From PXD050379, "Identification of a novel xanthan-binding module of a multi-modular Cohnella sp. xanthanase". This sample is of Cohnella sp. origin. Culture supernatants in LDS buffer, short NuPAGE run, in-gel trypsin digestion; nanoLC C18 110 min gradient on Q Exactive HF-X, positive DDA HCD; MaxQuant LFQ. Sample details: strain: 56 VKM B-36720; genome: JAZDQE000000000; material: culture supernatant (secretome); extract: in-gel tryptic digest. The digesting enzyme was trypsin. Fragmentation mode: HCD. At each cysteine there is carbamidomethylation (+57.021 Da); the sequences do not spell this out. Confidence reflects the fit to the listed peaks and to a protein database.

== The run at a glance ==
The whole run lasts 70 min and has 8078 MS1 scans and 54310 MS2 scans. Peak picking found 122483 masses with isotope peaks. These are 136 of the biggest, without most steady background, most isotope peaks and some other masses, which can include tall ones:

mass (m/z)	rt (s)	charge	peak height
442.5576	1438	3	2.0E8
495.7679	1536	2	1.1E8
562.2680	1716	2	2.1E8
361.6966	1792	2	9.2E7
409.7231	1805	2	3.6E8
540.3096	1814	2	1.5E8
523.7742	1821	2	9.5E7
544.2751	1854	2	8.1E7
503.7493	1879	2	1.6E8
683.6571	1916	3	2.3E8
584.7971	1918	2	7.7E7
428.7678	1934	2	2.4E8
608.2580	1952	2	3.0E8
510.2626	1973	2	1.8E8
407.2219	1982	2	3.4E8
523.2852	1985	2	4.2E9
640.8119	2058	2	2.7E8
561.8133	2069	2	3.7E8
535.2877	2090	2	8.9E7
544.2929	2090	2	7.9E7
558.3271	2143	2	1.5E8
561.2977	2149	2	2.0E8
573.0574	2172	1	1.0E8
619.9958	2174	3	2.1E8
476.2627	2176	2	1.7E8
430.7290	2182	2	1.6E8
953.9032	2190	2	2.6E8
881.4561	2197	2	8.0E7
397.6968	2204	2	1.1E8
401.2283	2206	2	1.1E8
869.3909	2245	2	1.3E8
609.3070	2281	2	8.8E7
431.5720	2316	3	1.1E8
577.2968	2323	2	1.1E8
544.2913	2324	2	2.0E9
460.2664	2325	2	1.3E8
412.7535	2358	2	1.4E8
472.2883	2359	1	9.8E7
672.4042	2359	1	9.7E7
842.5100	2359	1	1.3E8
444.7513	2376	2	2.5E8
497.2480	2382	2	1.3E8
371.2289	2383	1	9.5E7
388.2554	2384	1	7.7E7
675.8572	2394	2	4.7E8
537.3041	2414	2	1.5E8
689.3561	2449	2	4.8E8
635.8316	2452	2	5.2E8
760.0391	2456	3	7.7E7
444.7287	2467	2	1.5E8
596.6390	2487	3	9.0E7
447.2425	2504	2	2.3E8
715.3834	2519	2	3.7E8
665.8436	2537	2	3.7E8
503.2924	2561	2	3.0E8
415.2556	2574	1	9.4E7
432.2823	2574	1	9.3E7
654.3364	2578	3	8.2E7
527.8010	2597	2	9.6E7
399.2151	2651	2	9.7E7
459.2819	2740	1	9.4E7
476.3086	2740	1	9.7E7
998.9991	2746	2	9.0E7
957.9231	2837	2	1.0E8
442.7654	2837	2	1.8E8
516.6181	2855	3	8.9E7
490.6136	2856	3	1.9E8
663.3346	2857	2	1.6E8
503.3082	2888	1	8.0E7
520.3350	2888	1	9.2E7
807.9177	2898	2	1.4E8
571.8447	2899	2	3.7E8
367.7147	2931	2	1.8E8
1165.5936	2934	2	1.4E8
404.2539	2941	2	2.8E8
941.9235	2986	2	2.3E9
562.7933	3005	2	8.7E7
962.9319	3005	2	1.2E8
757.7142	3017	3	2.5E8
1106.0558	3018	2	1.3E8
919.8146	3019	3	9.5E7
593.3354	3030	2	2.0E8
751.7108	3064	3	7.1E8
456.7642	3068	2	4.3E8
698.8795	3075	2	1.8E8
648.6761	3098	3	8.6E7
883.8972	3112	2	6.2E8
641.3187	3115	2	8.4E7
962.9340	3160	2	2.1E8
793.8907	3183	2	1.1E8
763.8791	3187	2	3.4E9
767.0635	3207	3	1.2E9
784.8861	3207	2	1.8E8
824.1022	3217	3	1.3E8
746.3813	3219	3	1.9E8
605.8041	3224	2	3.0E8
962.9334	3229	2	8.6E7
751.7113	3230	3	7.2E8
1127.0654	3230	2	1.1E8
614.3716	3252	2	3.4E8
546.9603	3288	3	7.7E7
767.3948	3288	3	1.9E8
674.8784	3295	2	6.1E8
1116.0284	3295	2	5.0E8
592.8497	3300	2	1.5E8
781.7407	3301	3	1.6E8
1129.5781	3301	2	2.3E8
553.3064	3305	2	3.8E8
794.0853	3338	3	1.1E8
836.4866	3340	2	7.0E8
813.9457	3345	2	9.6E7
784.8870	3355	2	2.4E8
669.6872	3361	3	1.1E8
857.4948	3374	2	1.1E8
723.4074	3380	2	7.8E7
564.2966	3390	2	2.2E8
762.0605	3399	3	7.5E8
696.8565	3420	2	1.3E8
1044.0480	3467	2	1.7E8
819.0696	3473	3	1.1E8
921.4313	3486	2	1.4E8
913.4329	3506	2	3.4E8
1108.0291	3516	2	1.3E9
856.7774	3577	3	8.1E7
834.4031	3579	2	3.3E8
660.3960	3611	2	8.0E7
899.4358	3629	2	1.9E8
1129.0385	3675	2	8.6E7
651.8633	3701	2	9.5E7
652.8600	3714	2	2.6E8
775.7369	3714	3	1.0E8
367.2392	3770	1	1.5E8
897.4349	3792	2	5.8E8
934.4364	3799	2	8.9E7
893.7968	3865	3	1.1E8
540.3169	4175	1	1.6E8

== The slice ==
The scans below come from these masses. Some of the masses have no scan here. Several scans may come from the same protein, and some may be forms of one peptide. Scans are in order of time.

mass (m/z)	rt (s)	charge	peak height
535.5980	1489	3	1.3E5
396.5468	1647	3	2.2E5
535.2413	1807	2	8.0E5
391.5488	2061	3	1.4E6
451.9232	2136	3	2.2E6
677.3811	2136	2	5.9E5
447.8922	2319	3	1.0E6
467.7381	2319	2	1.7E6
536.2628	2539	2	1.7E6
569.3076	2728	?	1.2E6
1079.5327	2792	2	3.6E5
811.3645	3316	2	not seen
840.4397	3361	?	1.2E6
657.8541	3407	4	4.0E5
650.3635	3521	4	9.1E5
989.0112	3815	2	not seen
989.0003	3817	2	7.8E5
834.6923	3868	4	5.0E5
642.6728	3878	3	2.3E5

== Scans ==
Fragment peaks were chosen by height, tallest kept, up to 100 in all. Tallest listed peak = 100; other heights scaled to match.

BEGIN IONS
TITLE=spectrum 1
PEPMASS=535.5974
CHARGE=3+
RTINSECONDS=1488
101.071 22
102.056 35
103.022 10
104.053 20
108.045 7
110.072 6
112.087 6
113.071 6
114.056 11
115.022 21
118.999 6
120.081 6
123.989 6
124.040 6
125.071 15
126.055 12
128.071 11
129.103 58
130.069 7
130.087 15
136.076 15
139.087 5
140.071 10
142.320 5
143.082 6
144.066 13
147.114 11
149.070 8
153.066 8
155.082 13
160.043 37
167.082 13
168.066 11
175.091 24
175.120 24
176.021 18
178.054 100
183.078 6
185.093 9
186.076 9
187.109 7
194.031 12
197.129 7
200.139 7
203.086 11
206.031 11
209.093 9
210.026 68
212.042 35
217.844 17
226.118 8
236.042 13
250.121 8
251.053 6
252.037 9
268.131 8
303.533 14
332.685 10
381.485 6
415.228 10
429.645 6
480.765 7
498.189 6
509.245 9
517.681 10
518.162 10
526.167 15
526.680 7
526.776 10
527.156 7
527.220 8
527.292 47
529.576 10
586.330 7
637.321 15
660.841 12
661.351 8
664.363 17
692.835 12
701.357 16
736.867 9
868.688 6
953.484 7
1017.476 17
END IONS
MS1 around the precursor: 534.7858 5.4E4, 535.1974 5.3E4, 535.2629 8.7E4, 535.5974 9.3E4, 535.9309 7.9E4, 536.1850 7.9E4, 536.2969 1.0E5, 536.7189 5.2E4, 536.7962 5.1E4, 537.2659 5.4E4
Possible sequences:
  MAQGAKP[Oxidation]GEGGQLMGR picked at isotope +1	about even, 45%
  MAQGAKPGEGGQLM[Oxidation]GR picked at isotope +1	less likely, 15%
Fragments explained for the first candidate: 101.071 is imm. Q | 102.056 is imm. E | 104.053 is imm. M | 112.087 is imm. R-NH3 | 175.091 is a2 | 175.120 is y1 | 203.086 is b2 | 509.245 is y10²⁺ | 529.576 is precursor-NH3³⁺ | 637.321 is y13²⁺ | 661.351 is y6 | 692.835 is y14-NH3²⁺ | 701.357 is y14²⁺ | 736.867 is y15²⁺ | 1017.476 is y10

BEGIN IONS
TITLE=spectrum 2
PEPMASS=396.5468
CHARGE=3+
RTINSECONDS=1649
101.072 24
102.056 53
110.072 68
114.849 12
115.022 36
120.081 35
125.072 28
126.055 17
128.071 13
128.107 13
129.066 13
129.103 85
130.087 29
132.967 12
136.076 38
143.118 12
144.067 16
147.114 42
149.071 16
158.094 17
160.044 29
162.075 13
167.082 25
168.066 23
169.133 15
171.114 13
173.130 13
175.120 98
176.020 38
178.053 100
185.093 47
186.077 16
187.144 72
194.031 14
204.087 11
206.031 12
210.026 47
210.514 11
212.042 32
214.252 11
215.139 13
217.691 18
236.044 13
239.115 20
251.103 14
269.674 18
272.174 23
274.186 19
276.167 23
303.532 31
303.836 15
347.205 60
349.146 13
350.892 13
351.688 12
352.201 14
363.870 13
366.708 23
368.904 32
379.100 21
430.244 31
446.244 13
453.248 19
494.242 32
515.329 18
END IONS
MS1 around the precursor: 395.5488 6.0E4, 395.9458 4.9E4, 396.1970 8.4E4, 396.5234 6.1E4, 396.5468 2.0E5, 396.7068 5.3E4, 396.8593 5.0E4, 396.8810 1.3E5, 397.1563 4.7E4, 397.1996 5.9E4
Possible sequences:
  TIHTLQM[Oxidation]ATR	highly likely, 90%
Peaks accounted for: 101.072 is imm. Q | 110.072 is imm. H | 158.094 is y1-NH3 | 175.120 is y1 | 187.144 is a2 | 215.139 is b2 | 276.167 is y2 | 347.205 is y3 | 352.201 is b3 | 430.244 is y4-CH4SO | 453.248 is b4 | 494.242 is y4

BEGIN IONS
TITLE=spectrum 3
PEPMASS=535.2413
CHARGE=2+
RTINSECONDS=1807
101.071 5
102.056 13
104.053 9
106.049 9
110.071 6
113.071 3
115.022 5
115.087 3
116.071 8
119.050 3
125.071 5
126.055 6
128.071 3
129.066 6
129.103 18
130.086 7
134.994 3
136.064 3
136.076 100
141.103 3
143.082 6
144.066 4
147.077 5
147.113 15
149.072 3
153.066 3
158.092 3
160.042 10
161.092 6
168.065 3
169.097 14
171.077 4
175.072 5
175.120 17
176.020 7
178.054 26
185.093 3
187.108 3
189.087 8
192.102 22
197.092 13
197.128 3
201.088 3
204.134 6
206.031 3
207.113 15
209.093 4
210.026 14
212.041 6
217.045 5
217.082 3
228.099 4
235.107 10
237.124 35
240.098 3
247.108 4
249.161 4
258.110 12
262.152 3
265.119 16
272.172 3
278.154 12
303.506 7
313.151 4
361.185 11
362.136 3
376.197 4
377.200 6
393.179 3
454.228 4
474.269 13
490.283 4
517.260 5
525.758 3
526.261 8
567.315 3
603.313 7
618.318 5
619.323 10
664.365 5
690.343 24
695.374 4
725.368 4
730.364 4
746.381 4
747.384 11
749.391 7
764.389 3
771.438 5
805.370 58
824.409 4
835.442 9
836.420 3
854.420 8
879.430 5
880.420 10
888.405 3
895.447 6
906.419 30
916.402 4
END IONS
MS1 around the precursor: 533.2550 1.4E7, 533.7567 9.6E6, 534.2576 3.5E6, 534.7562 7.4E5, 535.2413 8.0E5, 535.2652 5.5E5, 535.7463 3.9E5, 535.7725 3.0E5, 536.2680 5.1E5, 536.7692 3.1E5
Possible sequences:
  YTDSELGER	highly likely, 90%
Peaks accounted for: 102.056 is imm. E | 136.076 is imm. Y | 158.092 is y1-NH3 | 175.120 is y1 | 237.124 is a2 | 247.108 is b2-H2O | 265.119 is b2 | 361.185 is y3 | 362.136 is b3-H2O | 474.269 is y4 | 603.313 is y5 | 690.343 is y6 | 805.370 is y7 | 888.405 is y8-H2O | 906.419 is y8

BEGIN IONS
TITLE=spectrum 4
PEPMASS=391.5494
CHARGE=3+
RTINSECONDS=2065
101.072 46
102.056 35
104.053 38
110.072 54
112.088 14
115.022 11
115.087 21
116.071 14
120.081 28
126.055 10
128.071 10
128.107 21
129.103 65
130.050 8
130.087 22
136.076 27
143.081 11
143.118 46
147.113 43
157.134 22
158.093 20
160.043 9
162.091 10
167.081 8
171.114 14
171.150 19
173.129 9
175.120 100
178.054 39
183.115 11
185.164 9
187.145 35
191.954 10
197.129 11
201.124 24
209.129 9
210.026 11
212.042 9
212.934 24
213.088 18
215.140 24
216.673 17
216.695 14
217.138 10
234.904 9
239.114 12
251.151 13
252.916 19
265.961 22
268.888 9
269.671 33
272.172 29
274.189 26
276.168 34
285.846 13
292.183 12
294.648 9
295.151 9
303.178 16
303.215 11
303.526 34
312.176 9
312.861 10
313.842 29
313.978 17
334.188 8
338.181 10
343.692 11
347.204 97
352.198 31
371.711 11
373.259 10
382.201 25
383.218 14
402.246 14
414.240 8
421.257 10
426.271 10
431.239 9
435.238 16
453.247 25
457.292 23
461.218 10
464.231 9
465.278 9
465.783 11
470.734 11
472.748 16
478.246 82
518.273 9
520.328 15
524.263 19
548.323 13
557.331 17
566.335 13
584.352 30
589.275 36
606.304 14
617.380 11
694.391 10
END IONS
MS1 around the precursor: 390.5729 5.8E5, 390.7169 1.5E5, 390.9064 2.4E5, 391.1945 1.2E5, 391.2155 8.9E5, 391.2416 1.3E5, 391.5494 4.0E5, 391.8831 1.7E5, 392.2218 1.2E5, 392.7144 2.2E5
Possible sequences:
  TIHTLQMATR picked at isotope +1	almost certain, 99%
Peaks accounted for: 101.072 is imm. Q | 104.053 is imm. M | 110.072 is imm. H | 112.088 is imm. R-NH3 | 158.093 is y1-NH3 | 175.120 is y1 | 187.145 is a2 | 197.129 is b2-H2O | 215.140 is b2 | 276.168 is y2 | 294.648 is y5-H2O²⁺ | 295.151 is y5-H2O²⁺ 13C | 334.188 is b3-H2O | 347.204 is y3 | 352.198 is b3 | 435.238 is b4-H2O | 453.247 is b4 | 461.218 is y4-NH3 | 470.734 is y8-NH3²⁺ | 478.246 is y4 | 548.323 is b5-H2O | 566.335 is b5 | 589.275 is y5-NH3 | 606.304 is y5 | 694.391 is b6

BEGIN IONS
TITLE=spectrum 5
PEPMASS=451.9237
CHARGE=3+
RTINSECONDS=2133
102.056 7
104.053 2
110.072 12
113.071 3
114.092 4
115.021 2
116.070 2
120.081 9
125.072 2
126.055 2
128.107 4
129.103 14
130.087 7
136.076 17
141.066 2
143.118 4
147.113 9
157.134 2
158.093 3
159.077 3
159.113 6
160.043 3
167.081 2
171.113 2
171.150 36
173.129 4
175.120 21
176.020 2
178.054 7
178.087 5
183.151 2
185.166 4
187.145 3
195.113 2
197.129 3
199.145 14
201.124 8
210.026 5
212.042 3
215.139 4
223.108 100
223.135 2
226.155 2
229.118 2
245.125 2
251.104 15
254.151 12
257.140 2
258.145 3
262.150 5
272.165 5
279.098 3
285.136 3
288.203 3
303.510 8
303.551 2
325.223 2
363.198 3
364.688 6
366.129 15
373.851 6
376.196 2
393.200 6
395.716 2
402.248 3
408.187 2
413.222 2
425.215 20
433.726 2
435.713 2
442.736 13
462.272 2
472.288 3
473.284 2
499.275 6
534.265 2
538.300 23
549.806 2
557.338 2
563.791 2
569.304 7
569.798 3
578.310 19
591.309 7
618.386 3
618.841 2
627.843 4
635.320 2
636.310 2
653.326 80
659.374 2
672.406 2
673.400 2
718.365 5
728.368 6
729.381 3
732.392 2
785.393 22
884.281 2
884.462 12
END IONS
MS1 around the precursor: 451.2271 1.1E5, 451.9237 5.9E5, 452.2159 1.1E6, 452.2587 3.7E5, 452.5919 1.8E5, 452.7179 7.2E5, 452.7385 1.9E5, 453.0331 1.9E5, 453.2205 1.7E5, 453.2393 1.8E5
Possible sequences:
  VVGTIVGHEVTSR	almost certain, 99%
Peaks accounted for: 102.056 is imm. E | 110.072 is imm. H | 158.093 is y1-NH3 | 171.150 is a2 | 175.120 is y1 | 199.145 is b2 | 245.125 is y2-NH3 | 258.145 is int VGT | 262.150 is y2 | 363.198 is y3 | 364.688 is y6²⁺ | 393.200 is y7²⁺ | 433.726 is y8-H2O²⁺ | 442.736 is y8²⁺ | 462.272 is y4 | 499.275 is y9²⁺ | 549.806 is y10²⁺ | 569.304 is y11-H2O²⁺ | 569.798 is y11-NH3²⁺ | 578.310 is y11²⁺ | 591.309 is y5 | 618.841 is y12-H2O²⁺ | 627.843 is y12²⁺ | 728.368 is y6 | 785.393 is y7 | 884.462 is y8

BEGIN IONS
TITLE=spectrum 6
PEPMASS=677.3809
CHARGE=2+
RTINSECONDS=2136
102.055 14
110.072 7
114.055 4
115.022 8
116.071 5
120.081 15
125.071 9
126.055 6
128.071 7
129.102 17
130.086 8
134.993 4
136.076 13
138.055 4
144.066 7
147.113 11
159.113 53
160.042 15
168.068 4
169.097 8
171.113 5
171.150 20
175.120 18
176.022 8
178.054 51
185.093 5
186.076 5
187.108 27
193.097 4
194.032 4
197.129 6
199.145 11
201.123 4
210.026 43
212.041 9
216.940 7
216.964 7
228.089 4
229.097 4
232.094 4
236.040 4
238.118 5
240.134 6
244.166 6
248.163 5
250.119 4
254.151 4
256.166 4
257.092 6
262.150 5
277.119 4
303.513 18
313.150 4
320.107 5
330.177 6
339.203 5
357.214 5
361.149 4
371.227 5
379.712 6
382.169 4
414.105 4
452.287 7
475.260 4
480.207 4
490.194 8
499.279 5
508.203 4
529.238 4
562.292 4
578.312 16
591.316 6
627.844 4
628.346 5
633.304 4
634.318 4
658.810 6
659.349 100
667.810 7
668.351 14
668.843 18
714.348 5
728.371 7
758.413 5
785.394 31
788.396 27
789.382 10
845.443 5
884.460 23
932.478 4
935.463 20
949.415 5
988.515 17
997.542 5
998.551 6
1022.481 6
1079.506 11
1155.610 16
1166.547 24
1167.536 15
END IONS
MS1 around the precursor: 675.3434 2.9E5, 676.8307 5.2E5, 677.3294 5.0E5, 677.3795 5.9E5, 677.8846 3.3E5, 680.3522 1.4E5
Same neutral mass as scan 5, at another charge and at about the same time. Recurring here: that scan's y2, y5, y6, y7, y8, y9²⁺, y11²⁺ and y12²⁺.
Possible sequences:
  VVGTIVGHEVTSR	almost certain, 99%
Peaks accounted for: 102.055 is imm. E | 110.072 is imm. H | 171.150 is a2 | 175.120 is y1 | 199.145 is b2 | 256.166 is b3 | 262.150 is y2 | 339.203 is b4-H2O | 357.214 is b4 | 452.287 is b5-H2O | 499.279 is y9²⁺ | 578.312 is y11²⁺ | 591.316 is y5 | 627.844 is y12²⁺ | 628.346 is y12²⁺ 13C | 728.371 is y6 | 785.394 is y7 | 884.460 is y8 | 997.542 is y9 | 998.551 is y9 13C | 1155.610 is y11

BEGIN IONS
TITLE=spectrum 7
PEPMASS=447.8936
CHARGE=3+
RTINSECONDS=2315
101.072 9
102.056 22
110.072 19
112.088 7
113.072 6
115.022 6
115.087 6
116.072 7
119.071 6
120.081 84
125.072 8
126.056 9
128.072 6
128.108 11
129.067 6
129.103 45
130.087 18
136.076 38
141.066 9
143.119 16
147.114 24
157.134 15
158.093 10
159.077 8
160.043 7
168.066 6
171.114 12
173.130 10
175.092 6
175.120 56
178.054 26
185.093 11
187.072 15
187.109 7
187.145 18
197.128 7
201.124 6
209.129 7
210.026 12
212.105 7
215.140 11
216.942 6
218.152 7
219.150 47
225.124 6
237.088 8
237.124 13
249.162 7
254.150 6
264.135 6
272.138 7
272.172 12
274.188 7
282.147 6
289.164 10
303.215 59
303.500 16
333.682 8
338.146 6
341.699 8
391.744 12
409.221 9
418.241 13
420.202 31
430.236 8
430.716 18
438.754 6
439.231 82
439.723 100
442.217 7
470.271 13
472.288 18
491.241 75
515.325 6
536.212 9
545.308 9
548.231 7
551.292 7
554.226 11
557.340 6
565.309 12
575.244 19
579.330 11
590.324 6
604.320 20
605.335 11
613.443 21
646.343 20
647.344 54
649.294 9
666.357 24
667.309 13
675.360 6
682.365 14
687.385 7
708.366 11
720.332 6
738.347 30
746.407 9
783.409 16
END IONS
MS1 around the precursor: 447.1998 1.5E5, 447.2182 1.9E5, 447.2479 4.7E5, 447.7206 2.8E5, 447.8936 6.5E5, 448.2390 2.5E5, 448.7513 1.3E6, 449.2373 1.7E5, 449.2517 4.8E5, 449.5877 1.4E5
Possible sequences:
  EAHESLAIAMNR	almost certain, 99%
Peaks accounted for: 102.056 is a1 | 110.072 is imm. H | 112.088 is imm. R-NH3 | 158.093 is y1-NH3 | 175.120 is y1 | 272.138 is y2-NH3 | 289.164 is y2 | 338.146 is b3 | 420.202 is y3 | 442.217 is precursor-NH3³⁺ | 491.241 is y4 | 536.212 is b5-H2O | 554.226 is b5 | 604.320 is y5 | 649.294 is b6-H2O | 667.309 is b6 | 675.360 is y6 | 720.332 is b7-H2O | 738.347 is b7

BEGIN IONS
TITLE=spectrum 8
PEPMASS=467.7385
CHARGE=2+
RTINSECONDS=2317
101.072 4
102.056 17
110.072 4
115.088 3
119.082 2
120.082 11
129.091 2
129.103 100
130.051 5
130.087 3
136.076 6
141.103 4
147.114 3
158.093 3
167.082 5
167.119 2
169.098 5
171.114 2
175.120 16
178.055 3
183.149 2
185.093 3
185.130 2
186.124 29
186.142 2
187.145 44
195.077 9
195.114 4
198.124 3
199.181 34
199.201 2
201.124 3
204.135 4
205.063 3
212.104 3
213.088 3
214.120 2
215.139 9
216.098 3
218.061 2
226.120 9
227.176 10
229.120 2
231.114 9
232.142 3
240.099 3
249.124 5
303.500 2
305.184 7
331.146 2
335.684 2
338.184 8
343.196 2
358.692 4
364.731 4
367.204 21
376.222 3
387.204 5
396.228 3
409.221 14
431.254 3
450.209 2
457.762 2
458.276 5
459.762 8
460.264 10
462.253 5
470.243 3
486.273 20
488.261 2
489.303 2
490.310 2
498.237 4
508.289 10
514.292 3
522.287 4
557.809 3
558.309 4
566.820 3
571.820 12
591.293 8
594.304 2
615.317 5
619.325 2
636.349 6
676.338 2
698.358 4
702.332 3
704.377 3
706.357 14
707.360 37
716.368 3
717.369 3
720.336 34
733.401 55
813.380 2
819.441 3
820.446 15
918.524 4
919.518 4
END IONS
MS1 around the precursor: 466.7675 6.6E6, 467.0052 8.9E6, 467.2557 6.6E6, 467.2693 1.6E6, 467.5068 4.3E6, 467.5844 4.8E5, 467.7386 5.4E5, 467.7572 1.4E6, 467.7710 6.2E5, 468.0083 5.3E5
Possible sequences:
  TIEEMVGR	more likely than not, 75%
Peaks accounted for: 102.056 is imm. E | 158.093 is y1-NH3 | 175.120 is y1 | 187.145 is a2 | 215.139 is b2 | 232.142 is y2 | 462.253 is y4 | 591.293 is y5 | 702.332 is y6-H2O | 720.336 is y6

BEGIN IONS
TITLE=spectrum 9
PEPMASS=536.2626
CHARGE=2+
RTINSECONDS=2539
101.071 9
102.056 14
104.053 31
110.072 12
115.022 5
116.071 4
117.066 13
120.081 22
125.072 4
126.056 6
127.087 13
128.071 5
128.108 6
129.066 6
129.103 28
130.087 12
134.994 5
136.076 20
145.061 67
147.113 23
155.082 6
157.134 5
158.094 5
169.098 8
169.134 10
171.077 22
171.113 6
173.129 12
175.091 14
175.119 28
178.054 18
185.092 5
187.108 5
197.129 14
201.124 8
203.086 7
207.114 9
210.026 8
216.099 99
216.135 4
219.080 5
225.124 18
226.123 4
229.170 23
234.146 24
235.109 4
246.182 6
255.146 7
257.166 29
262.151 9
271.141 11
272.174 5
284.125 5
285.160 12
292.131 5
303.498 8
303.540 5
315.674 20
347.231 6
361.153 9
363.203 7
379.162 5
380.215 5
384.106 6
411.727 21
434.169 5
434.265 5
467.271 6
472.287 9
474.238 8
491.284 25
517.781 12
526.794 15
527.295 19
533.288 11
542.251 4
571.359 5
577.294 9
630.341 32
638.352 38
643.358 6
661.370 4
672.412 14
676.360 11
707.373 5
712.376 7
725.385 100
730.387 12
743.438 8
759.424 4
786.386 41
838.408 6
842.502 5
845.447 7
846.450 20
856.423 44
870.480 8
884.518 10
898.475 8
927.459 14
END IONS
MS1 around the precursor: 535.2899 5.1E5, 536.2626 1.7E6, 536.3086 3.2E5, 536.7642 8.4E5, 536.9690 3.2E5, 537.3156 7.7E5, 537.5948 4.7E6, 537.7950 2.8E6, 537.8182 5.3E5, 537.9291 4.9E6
Possible sequences:
  SGAMSFGSISK	almost certain, 99%
Peaks accounted for: 104.053 is imm. M | 117.066 is a2 | 120.081 is imm. F | 129.103 is y1-H2O | 130.087 is y1-NH3 | 145.061 is b2 | 147.113 is y1 | 216.099 is b3 | 216.135 is y2-H2O | 234.146 is y2 | 292.131 is int SFG | 347.231 is y3 | 379.162 is int SFGS | 434.169 is b5 | 434.265 is y4 | 491.284 is y5 | 638.352 is y6 | 707.373 is y7-H2O | 725.385 is y7 | 838.408 is y8-H2O | 856.423 is y8 | 927.459 is y9

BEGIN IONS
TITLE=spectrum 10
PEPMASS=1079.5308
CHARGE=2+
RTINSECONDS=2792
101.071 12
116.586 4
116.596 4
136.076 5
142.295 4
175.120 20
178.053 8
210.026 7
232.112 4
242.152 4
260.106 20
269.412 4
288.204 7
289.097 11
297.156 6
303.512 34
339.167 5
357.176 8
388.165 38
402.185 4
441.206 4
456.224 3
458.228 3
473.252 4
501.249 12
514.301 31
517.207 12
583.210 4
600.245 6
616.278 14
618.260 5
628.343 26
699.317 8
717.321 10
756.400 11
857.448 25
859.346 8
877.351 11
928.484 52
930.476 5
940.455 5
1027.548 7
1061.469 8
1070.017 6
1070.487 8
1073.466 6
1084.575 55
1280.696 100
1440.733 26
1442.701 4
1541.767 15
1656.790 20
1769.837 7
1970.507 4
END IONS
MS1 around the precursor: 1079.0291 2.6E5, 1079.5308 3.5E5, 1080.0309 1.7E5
Possible sequences:
  VCQLDTCPVGVATQNPELR picked at isotope +1	almost certain, 99%
Peaks accounted for: 101.071 is imm. Q | 175.120 is y1 | 232.112 is a2 | 242.152 is int QL | 260.106 is b2 | 288.204 is y2 | 289.097 is int CQ | 357.176 is int QLD | 388.165 is b3 | 441.206 is int TQNP | 458.228 is int QLDT | 473.252 is a4 | 501.249 is b4 | 514.301 is y4 | 517.207 is int CQLD | 616.278 is b5 | 628.343 is y5 | 699.317 is b6-H2O | 717.321 is b6 | 756.400 is y6 | 857.448 is y7 | 859.346 is b7-H2O | 877.351 is b7 | 928.484 is y8 | 940.455 is y17-H2O²⁺ | 1027.548 is y9 | 1070.017 is precursor-H2O²⁺ | 1073.466 is b9 | 1084.575 is y10 | 1280.696 is y12 | 1440.733 is y13 | 1541.767 is y14 | 1656.790 is y15

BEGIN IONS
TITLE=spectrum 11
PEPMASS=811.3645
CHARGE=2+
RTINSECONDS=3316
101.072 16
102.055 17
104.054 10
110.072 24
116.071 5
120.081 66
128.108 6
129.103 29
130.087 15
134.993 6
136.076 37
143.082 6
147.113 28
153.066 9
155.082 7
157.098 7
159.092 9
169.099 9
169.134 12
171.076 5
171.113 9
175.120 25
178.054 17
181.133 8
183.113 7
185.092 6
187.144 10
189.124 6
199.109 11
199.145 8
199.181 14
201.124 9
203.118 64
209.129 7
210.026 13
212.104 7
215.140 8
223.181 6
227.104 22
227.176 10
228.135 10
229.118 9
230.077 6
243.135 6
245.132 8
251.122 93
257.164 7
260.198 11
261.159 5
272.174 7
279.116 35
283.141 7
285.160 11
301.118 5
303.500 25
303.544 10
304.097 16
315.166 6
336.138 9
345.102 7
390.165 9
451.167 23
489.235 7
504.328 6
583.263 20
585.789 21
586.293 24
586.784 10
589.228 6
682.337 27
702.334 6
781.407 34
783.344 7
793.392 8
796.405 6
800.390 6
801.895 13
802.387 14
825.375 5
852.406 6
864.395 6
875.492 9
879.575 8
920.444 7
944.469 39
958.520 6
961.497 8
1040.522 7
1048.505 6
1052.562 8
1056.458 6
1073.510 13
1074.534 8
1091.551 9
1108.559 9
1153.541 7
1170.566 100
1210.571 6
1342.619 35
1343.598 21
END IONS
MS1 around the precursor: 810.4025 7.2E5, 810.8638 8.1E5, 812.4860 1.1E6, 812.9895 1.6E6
Possible sequences:
  FMGDPEYVVNYMR picked at isotope +1	almost certain, 99%
Peaks accounted for: 102.055 is imm. E | 104.054 is imm. M | 120.081 is imm. F | 136.076 is imm. Y | 175.120 is y1 | 199.109 is int PE-CO | 199.145 is int VV | 227.104 is int PE | 251.122 is a2 | 279.116 is b2 | 304.097 is int MGD | 336.138 is b3 | 390.165 is int PEY | 451.167 is b4 | 489.235 is int PEYV | 583.263 is y4 | 585.789 is y9²⁺ | 586.293 is y9²⁺ 13C | 682.337 is y5 | 781.407 is y6 | 944.469 is y7 | 1073.510 is y8 | 1153.541 is y9-NH3 | 1170.566 is y9 | 1342.619 is y11

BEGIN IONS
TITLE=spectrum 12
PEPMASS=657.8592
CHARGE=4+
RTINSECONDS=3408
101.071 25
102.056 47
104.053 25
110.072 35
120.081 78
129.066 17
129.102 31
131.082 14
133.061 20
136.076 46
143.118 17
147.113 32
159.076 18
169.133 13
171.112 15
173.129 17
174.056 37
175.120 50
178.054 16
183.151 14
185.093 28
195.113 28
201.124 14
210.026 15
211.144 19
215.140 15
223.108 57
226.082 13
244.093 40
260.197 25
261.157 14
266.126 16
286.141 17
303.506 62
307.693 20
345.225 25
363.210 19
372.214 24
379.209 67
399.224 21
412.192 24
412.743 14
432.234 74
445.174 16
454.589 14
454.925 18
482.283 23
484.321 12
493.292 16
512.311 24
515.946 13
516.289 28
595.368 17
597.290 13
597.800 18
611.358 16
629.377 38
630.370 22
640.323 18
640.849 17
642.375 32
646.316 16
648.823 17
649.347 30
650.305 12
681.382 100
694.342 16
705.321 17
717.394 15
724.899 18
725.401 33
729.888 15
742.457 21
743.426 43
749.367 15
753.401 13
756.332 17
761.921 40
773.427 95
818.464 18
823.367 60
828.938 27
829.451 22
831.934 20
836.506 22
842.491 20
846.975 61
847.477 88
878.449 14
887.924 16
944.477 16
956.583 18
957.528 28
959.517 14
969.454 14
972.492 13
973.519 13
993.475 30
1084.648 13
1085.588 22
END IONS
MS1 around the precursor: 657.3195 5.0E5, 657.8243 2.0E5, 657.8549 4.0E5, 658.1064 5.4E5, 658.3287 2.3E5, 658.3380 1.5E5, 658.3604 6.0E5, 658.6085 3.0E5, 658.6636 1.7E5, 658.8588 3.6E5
Possible sequences:
  HAGLPW[Dioxidation]ELGLAETHQTLILNNLR	highly likely, 85%
Peaks accounted for: 101.071 is imm. Q | 102.056 is imm. E | 110.072 is imm. H | 175.120 is y1 | 266.126 is b3 | 379.209 is b4 | 412.192 is b7²⁺ | 445.174 is int PW[Dioxidation]E | 516.289 is y4 | 611.358 is y10²⁺ | 629.377 is y5 | 717.394 is y12-H2O²⁺ | 742.457 is y6 | 753.401 is y13-NH3²⁺ | 761.921 is y13²⁺ | 818.464 is y14²⁺ | 823.367 is b7 | 846.975 is y15²⁺ | 847.477 is y15²⁺ 13C | 956.583 is y8 | 959.517 is y17-NH3²⁺ | 993.475 is b9 | 1084.648 is y9

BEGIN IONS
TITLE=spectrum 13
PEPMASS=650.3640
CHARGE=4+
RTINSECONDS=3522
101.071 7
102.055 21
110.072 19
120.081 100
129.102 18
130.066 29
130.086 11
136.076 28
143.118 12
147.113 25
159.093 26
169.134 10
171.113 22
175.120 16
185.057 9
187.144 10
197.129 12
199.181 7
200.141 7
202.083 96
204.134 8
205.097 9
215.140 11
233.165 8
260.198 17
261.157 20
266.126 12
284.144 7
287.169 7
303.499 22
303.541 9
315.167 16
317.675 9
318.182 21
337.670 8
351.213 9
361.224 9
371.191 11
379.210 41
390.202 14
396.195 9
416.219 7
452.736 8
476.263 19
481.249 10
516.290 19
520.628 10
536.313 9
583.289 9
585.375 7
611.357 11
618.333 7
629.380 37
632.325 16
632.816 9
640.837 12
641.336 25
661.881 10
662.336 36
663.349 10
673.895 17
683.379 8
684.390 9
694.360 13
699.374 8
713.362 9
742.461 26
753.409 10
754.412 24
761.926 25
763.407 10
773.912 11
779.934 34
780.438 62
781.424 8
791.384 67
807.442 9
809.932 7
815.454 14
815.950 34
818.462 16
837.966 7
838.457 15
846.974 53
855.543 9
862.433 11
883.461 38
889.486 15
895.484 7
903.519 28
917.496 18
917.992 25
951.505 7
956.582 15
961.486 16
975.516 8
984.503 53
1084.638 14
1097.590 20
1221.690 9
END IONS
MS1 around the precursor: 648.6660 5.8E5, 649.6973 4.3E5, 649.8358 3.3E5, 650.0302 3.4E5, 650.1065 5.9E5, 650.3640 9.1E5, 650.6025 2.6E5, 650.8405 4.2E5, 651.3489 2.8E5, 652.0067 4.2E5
Possible sequences:
  HAGLPWELGLAETHQTLILNNLR picked at isotope +2	almost certain, 99%
Peaks accounted for: 101.071 is imm. Q | 102.055 is imm. E | 110.072 is imm. H | 159.093 is imm. W | 175.120 is y1 | 266.126 is b3 | 351.213 is a4 | 371.191 is int GLAE | 379.210 is b4 | 396.195 is b7²⁺ | 452.736 is b8²⁺ | 476.263 is b5 | 481.249 is b9²⁺ | 516.290 is y4 | 583.289 is int PWELG | 611.357 is y10²⁺ | 629.380 is y5 | 661.881 is y11²⁺ | 662.336 is b6 | 742.461 is y6 | 753.409 is y13-NH3²⁺ | 761.926 is y13²⁺ | 791.384 is b7 | 818.462 is y14²⁺ | 837.966 is y15-H2O²⁺ | 838.457 is y15-NH3²⁺ | 846.974 is y15²⁺ | 855.543 is y7 | 862.433 is b16-H2O²⁺ | 903.519 is y16²⁺ | 956.582 is y8 | 961.486 is b9 | 975.516 is b18-H2O²⁺ | 1084.638 is y9 | 1221.690 is y10

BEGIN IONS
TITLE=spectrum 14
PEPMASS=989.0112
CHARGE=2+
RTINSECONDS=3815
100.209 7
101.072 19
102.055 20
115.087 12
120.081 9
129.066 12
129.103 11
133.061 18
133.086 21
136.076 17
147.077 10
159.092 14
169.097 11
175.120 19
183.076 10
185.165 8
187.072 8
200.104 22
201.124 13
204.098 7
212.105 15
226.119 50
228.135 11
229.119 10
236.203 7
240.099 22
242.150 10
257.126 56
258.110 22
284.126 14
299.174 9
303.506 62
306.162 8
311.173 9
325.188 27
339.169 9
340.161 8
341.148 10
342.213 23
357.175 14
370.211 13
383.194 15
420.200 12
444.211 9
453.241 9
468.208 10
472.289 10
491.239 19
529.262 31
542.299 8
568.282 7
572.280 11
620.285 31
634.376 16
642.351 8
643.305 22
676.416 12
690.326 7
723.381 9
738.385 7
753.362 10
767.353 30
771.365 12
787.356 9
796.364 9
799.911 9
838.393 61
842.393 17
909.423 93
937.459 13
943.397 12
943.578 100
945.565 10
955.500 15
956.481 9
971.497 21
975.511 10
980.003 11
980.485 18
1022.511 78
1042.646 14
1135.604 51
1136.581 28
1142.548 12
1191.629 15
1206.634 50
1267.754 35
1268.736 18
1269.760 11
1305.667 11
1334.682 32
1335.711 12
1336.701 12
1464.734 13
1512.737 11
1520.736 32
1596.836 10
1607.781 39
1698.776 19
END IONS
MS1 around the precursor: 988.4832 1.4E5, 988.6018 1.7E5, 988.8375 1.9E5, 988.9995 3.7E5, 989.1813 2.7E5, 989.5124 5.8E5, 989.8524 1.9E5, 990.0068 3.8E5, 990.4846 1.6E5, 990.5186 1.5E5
Possible sequences:
  AQGLSGEQALLAAFEANMR	highly likely, 90%
Peaks accounted for: 101.072 is imm. Q | 102.055 is imm. E | 120.081 is imm. F | 175.120 is y1 | 183.076 is b2-NH3 | 187.072 is int GE | 200.104 is b2 | 201.124 is int LS | 240.099 is b3-NH3 | 257.126 is b3 | 258.110 is int EQ | 299.174 is int QGL | 306.162 is y2 | 342.213 is a4 | 370.211 is b4 | 420.200 is y3 | 491.239 is y4 | 620.285 is y5 | 643.305 is b7 | 753.362 is b8-H2O | 767.353 is y6 | 771.365 is b8 | 838.393 is y7 | 842.393 is b9 | 909.423 is y8 | 937.459 is b10-H2O | 955.500 is b10 | 980.003 is precursor-H2O²⁺ | 980.485 is precursor-NH3²⁺ | 1022.511 is y9 | 1135.604 is y10 | 1206.634 is y11 | 1334.682 is y12 | 1520.736 is y14 | 1607.781 is y15

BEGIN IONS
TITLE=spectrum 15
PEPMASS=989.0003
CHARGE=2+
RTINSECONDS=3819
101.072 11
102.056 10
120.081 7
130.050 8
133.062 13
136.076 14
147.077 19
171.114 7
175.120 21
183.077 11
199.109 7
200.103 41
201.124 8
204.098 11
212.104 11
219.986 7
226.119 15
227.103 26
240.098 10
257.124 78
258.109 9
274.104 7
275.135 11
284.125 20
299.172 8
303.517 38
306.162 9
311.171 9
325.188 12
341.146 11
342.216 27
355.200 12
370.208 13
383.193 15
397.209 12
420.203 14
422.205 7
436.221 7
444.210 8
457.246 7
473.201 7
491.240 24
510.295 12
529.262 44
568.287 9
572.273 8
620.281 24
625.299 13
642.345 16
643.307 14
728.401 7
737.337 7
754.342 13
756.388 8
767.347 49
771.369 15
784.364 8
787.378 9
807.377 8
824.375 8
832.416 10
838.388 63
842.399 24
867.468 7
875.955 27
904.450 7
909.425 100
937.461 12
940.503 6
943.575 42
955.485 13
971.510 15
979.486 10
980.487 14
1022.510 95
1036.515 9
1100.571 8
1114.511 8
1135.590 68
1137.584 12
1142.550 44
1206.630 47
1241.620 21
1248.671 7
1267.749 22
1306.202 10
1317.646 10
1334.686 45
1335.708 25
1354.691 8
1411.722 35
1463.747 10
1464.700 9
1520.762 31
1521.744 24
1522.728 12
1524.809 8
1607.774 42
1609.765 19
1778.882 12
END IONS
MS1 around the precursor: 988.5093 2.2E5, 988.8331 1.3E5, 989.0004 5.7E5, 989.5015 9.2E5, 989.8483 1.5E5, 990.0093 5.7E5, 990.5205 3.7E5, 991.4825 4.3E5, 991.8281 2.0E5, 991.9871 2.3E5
The same precursor as scan 14 and at about the same time. Shared peaks include scan 14's y7, y8, y9, y10, y11, y12, y14 and y15.
Possible sequences:
  AQGLSGEQALLAAFEANMR	almost certain, 99%
Peaks accounted for: 101.072 is imm. Q | 102.056 is imm. E | 120.081 is imm. F | 171.114 is int GL | 175.120 is y1 | 183.077 is b2-NH3 | 200.103 is b2 | 201.124 is int LS | 240.098 is b3-NH3 | 257.124 is b3 | 258.109 is int EQ | 274.104 is int SGE | 299.172 is int QGL | 306.162 is y2 | 342.216 is a4 | 370.208 is b4 | 420.203 is y3 | 457.246 is b5 | 491.240 is y4 | 620.281 is y5 | 625.299 is b7-H2O | 643.307 is b7 | 754.342 is b8-NH3 | 767.347 is y6 | 771.369 is b8 | 838.388 is y7 | 842.399 is b9 | 909.425 is y8 | 937.461 is b10-H2O | 955.485 is b10 | 980.487 is precursor-NH3²⁺ | 1022.510 is y9 | 1135.590 is y10 | 1206.630 is y11 | 1317.646 is y12-NH3 | 1334.686 is y12 | 1463.747 is y13 | 1520.762 is y14 | 1607.774 is y15

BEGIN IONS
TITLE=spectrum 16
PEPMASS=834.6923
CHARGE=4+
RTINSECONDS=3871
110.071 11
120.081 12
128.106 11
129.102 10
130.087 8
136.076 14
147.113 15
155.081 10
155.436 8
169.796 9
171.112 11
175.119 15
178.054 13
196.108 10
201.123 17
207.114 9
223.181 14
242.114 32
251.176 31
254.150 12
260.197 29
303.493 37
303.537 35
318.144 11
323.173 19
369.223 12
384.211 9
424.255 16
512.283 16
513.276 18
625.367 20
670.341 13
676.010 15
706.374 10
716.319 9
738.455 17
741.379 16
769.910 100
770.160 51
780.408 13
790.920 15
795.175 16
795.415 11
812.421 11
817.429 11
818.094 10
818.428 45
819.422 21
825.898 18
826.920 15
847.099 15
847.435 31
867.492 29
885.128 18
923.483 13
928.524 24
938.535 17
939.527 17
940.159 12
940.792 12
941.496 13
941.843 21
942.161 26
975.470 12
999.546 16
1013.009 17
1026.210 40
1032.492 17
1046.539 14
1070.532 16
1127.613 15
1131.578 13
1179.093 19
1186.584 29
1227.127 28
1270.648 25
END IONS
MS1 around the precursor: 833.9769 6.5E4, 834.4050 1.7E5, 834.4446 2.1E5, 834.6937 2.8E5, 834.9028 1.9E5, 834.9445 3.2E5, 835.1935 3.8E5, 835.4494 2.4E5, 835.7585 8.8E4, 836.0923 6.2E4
Possible sequences:
  GTTPGVGLISPPPHHDIYSIEDLAELIHDLK picked at isotope +1	highly likely, 90%
Peaks accounted for: 110.071 is imm. H | 129.102 is y1-H2O | 130.087 is y1-NH3 | 136.076 is imm. Y | 147.113 is y1 | 242.114 is b3-H2O | 260.197 is y2 | 512.283 is y4 | 625.367 is y5 | 738.455 is y6 | 818.094 is y21³⁺ | 818.428 is y21³⁺ 13C | 847.099 is y22³⁺ | 847.435 is y22³⁺ 13C | 867.492 is y7 | 938.535 is y8 | 941.496 is y25³⁺

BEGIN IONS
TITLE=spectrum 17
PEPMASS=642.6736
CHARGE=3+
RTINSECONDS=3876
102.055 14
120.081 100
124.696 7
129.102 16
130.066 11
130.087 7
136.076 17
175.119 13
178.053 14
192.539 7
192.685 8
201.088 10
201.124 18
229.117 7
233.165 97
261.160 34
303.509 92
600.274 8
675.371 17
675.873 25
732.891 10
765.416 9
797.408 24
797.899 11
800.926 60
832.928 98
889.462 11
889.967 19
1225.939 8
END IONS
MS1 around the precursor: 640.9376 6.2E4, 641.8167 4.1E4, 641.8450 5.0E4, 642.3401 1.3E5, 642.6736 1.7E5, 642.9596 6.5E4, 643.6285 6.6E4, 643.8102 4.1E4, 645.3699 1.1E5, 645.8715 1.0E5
Possible sequences:
  FLAEDLREIM[Oxidation]AQLGFR picked at isotope +1	highly likely, 90%
Peaks accounted for: 102.055 is imm. E | 120.081 is imm. F | 175.119 is y1 | 201.088 is int AE | 201.124 is int DL-CO | 229.117 is int DL | 233.165 is a2 | 261.160 is b2 | 675.371 is y11²⁺ | 675.873 is y11²⁺ 13C | 732.891 is y12²⁺ | 797.408 is y13²⁺ | 800.926 is y14-CH4SO²⁺ | 832.928 is y14²⁺ | 889.462 is y15²⁺ | 889.967 is y15²⁺ 13C

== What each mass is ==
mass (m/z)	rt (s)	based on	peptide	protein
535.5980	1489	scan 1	MAQGAKP[Oxidation]GEGGQLMGR picked at isotope +1 (only a guess)	gltB, if the peptide is right
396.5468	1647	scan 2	TIHTLQM[Oxidation]ATR	gltB
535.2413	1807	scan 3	YTDSELGER	gltB
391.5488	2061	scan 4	TIHTLQMATR picked at isotope +1	gltB
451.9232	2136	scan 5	VVGTIVGHEVTSR	gltB
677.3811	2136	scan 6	VVGTIVGHEVTSR	gltB
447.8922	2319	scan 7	EAHESLAIAMNR	gltB
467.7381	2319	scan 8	TIEEMVGR (uncertain)	gltB, if the peptide is right
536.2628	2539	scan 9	SGAMSFGSISK	gltB
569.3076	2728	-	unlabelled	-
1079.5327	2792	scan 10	VCQLDTCPVGVATQNPELR picked at isotope +1	gltB
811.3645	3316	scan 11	FMGDPEYVVNYMR picked at isotope +1	gltB
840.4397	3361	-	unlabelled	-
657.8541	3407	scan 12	HAGLPW[Dioxidation]ELGLAETHQTLILNNLR	gltB
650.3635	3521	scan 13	HAGLPWELGLAETHQTLILNNLR picked at isotope +2	gltB
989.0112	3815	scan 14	AQGLSGEQALLAAFEANMR	gltB
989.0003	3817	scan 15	AQGLSGEQALLAAFEANMR	gltB
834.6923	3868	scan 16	GTTPGVGLISPPPHHDIYSIEDLAELIHDLK picked at isotope +1	gltB
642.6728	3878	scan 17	FLAEDLREIM[Oxidation]AQLGFR picked at isotope +1	gltB

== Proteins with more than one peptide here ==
- Scans 2, 3, 4, 5, 6, 7, 9, 10, 11, 12, 13, 14, 15, 16 and 17: 11 peptides of Glutamate synthase large subunit (gltB, A0ABT6TBD1, Cohnella hashimotonis). These scans cover residues 820-829, 883-905, 986-1016, 1068-1090, 1135-1153, 1156-1184, 1272-1284, 1465-1473 and 1505-1523 of its 1531 residues. Scans 1 and 8 may belong here too.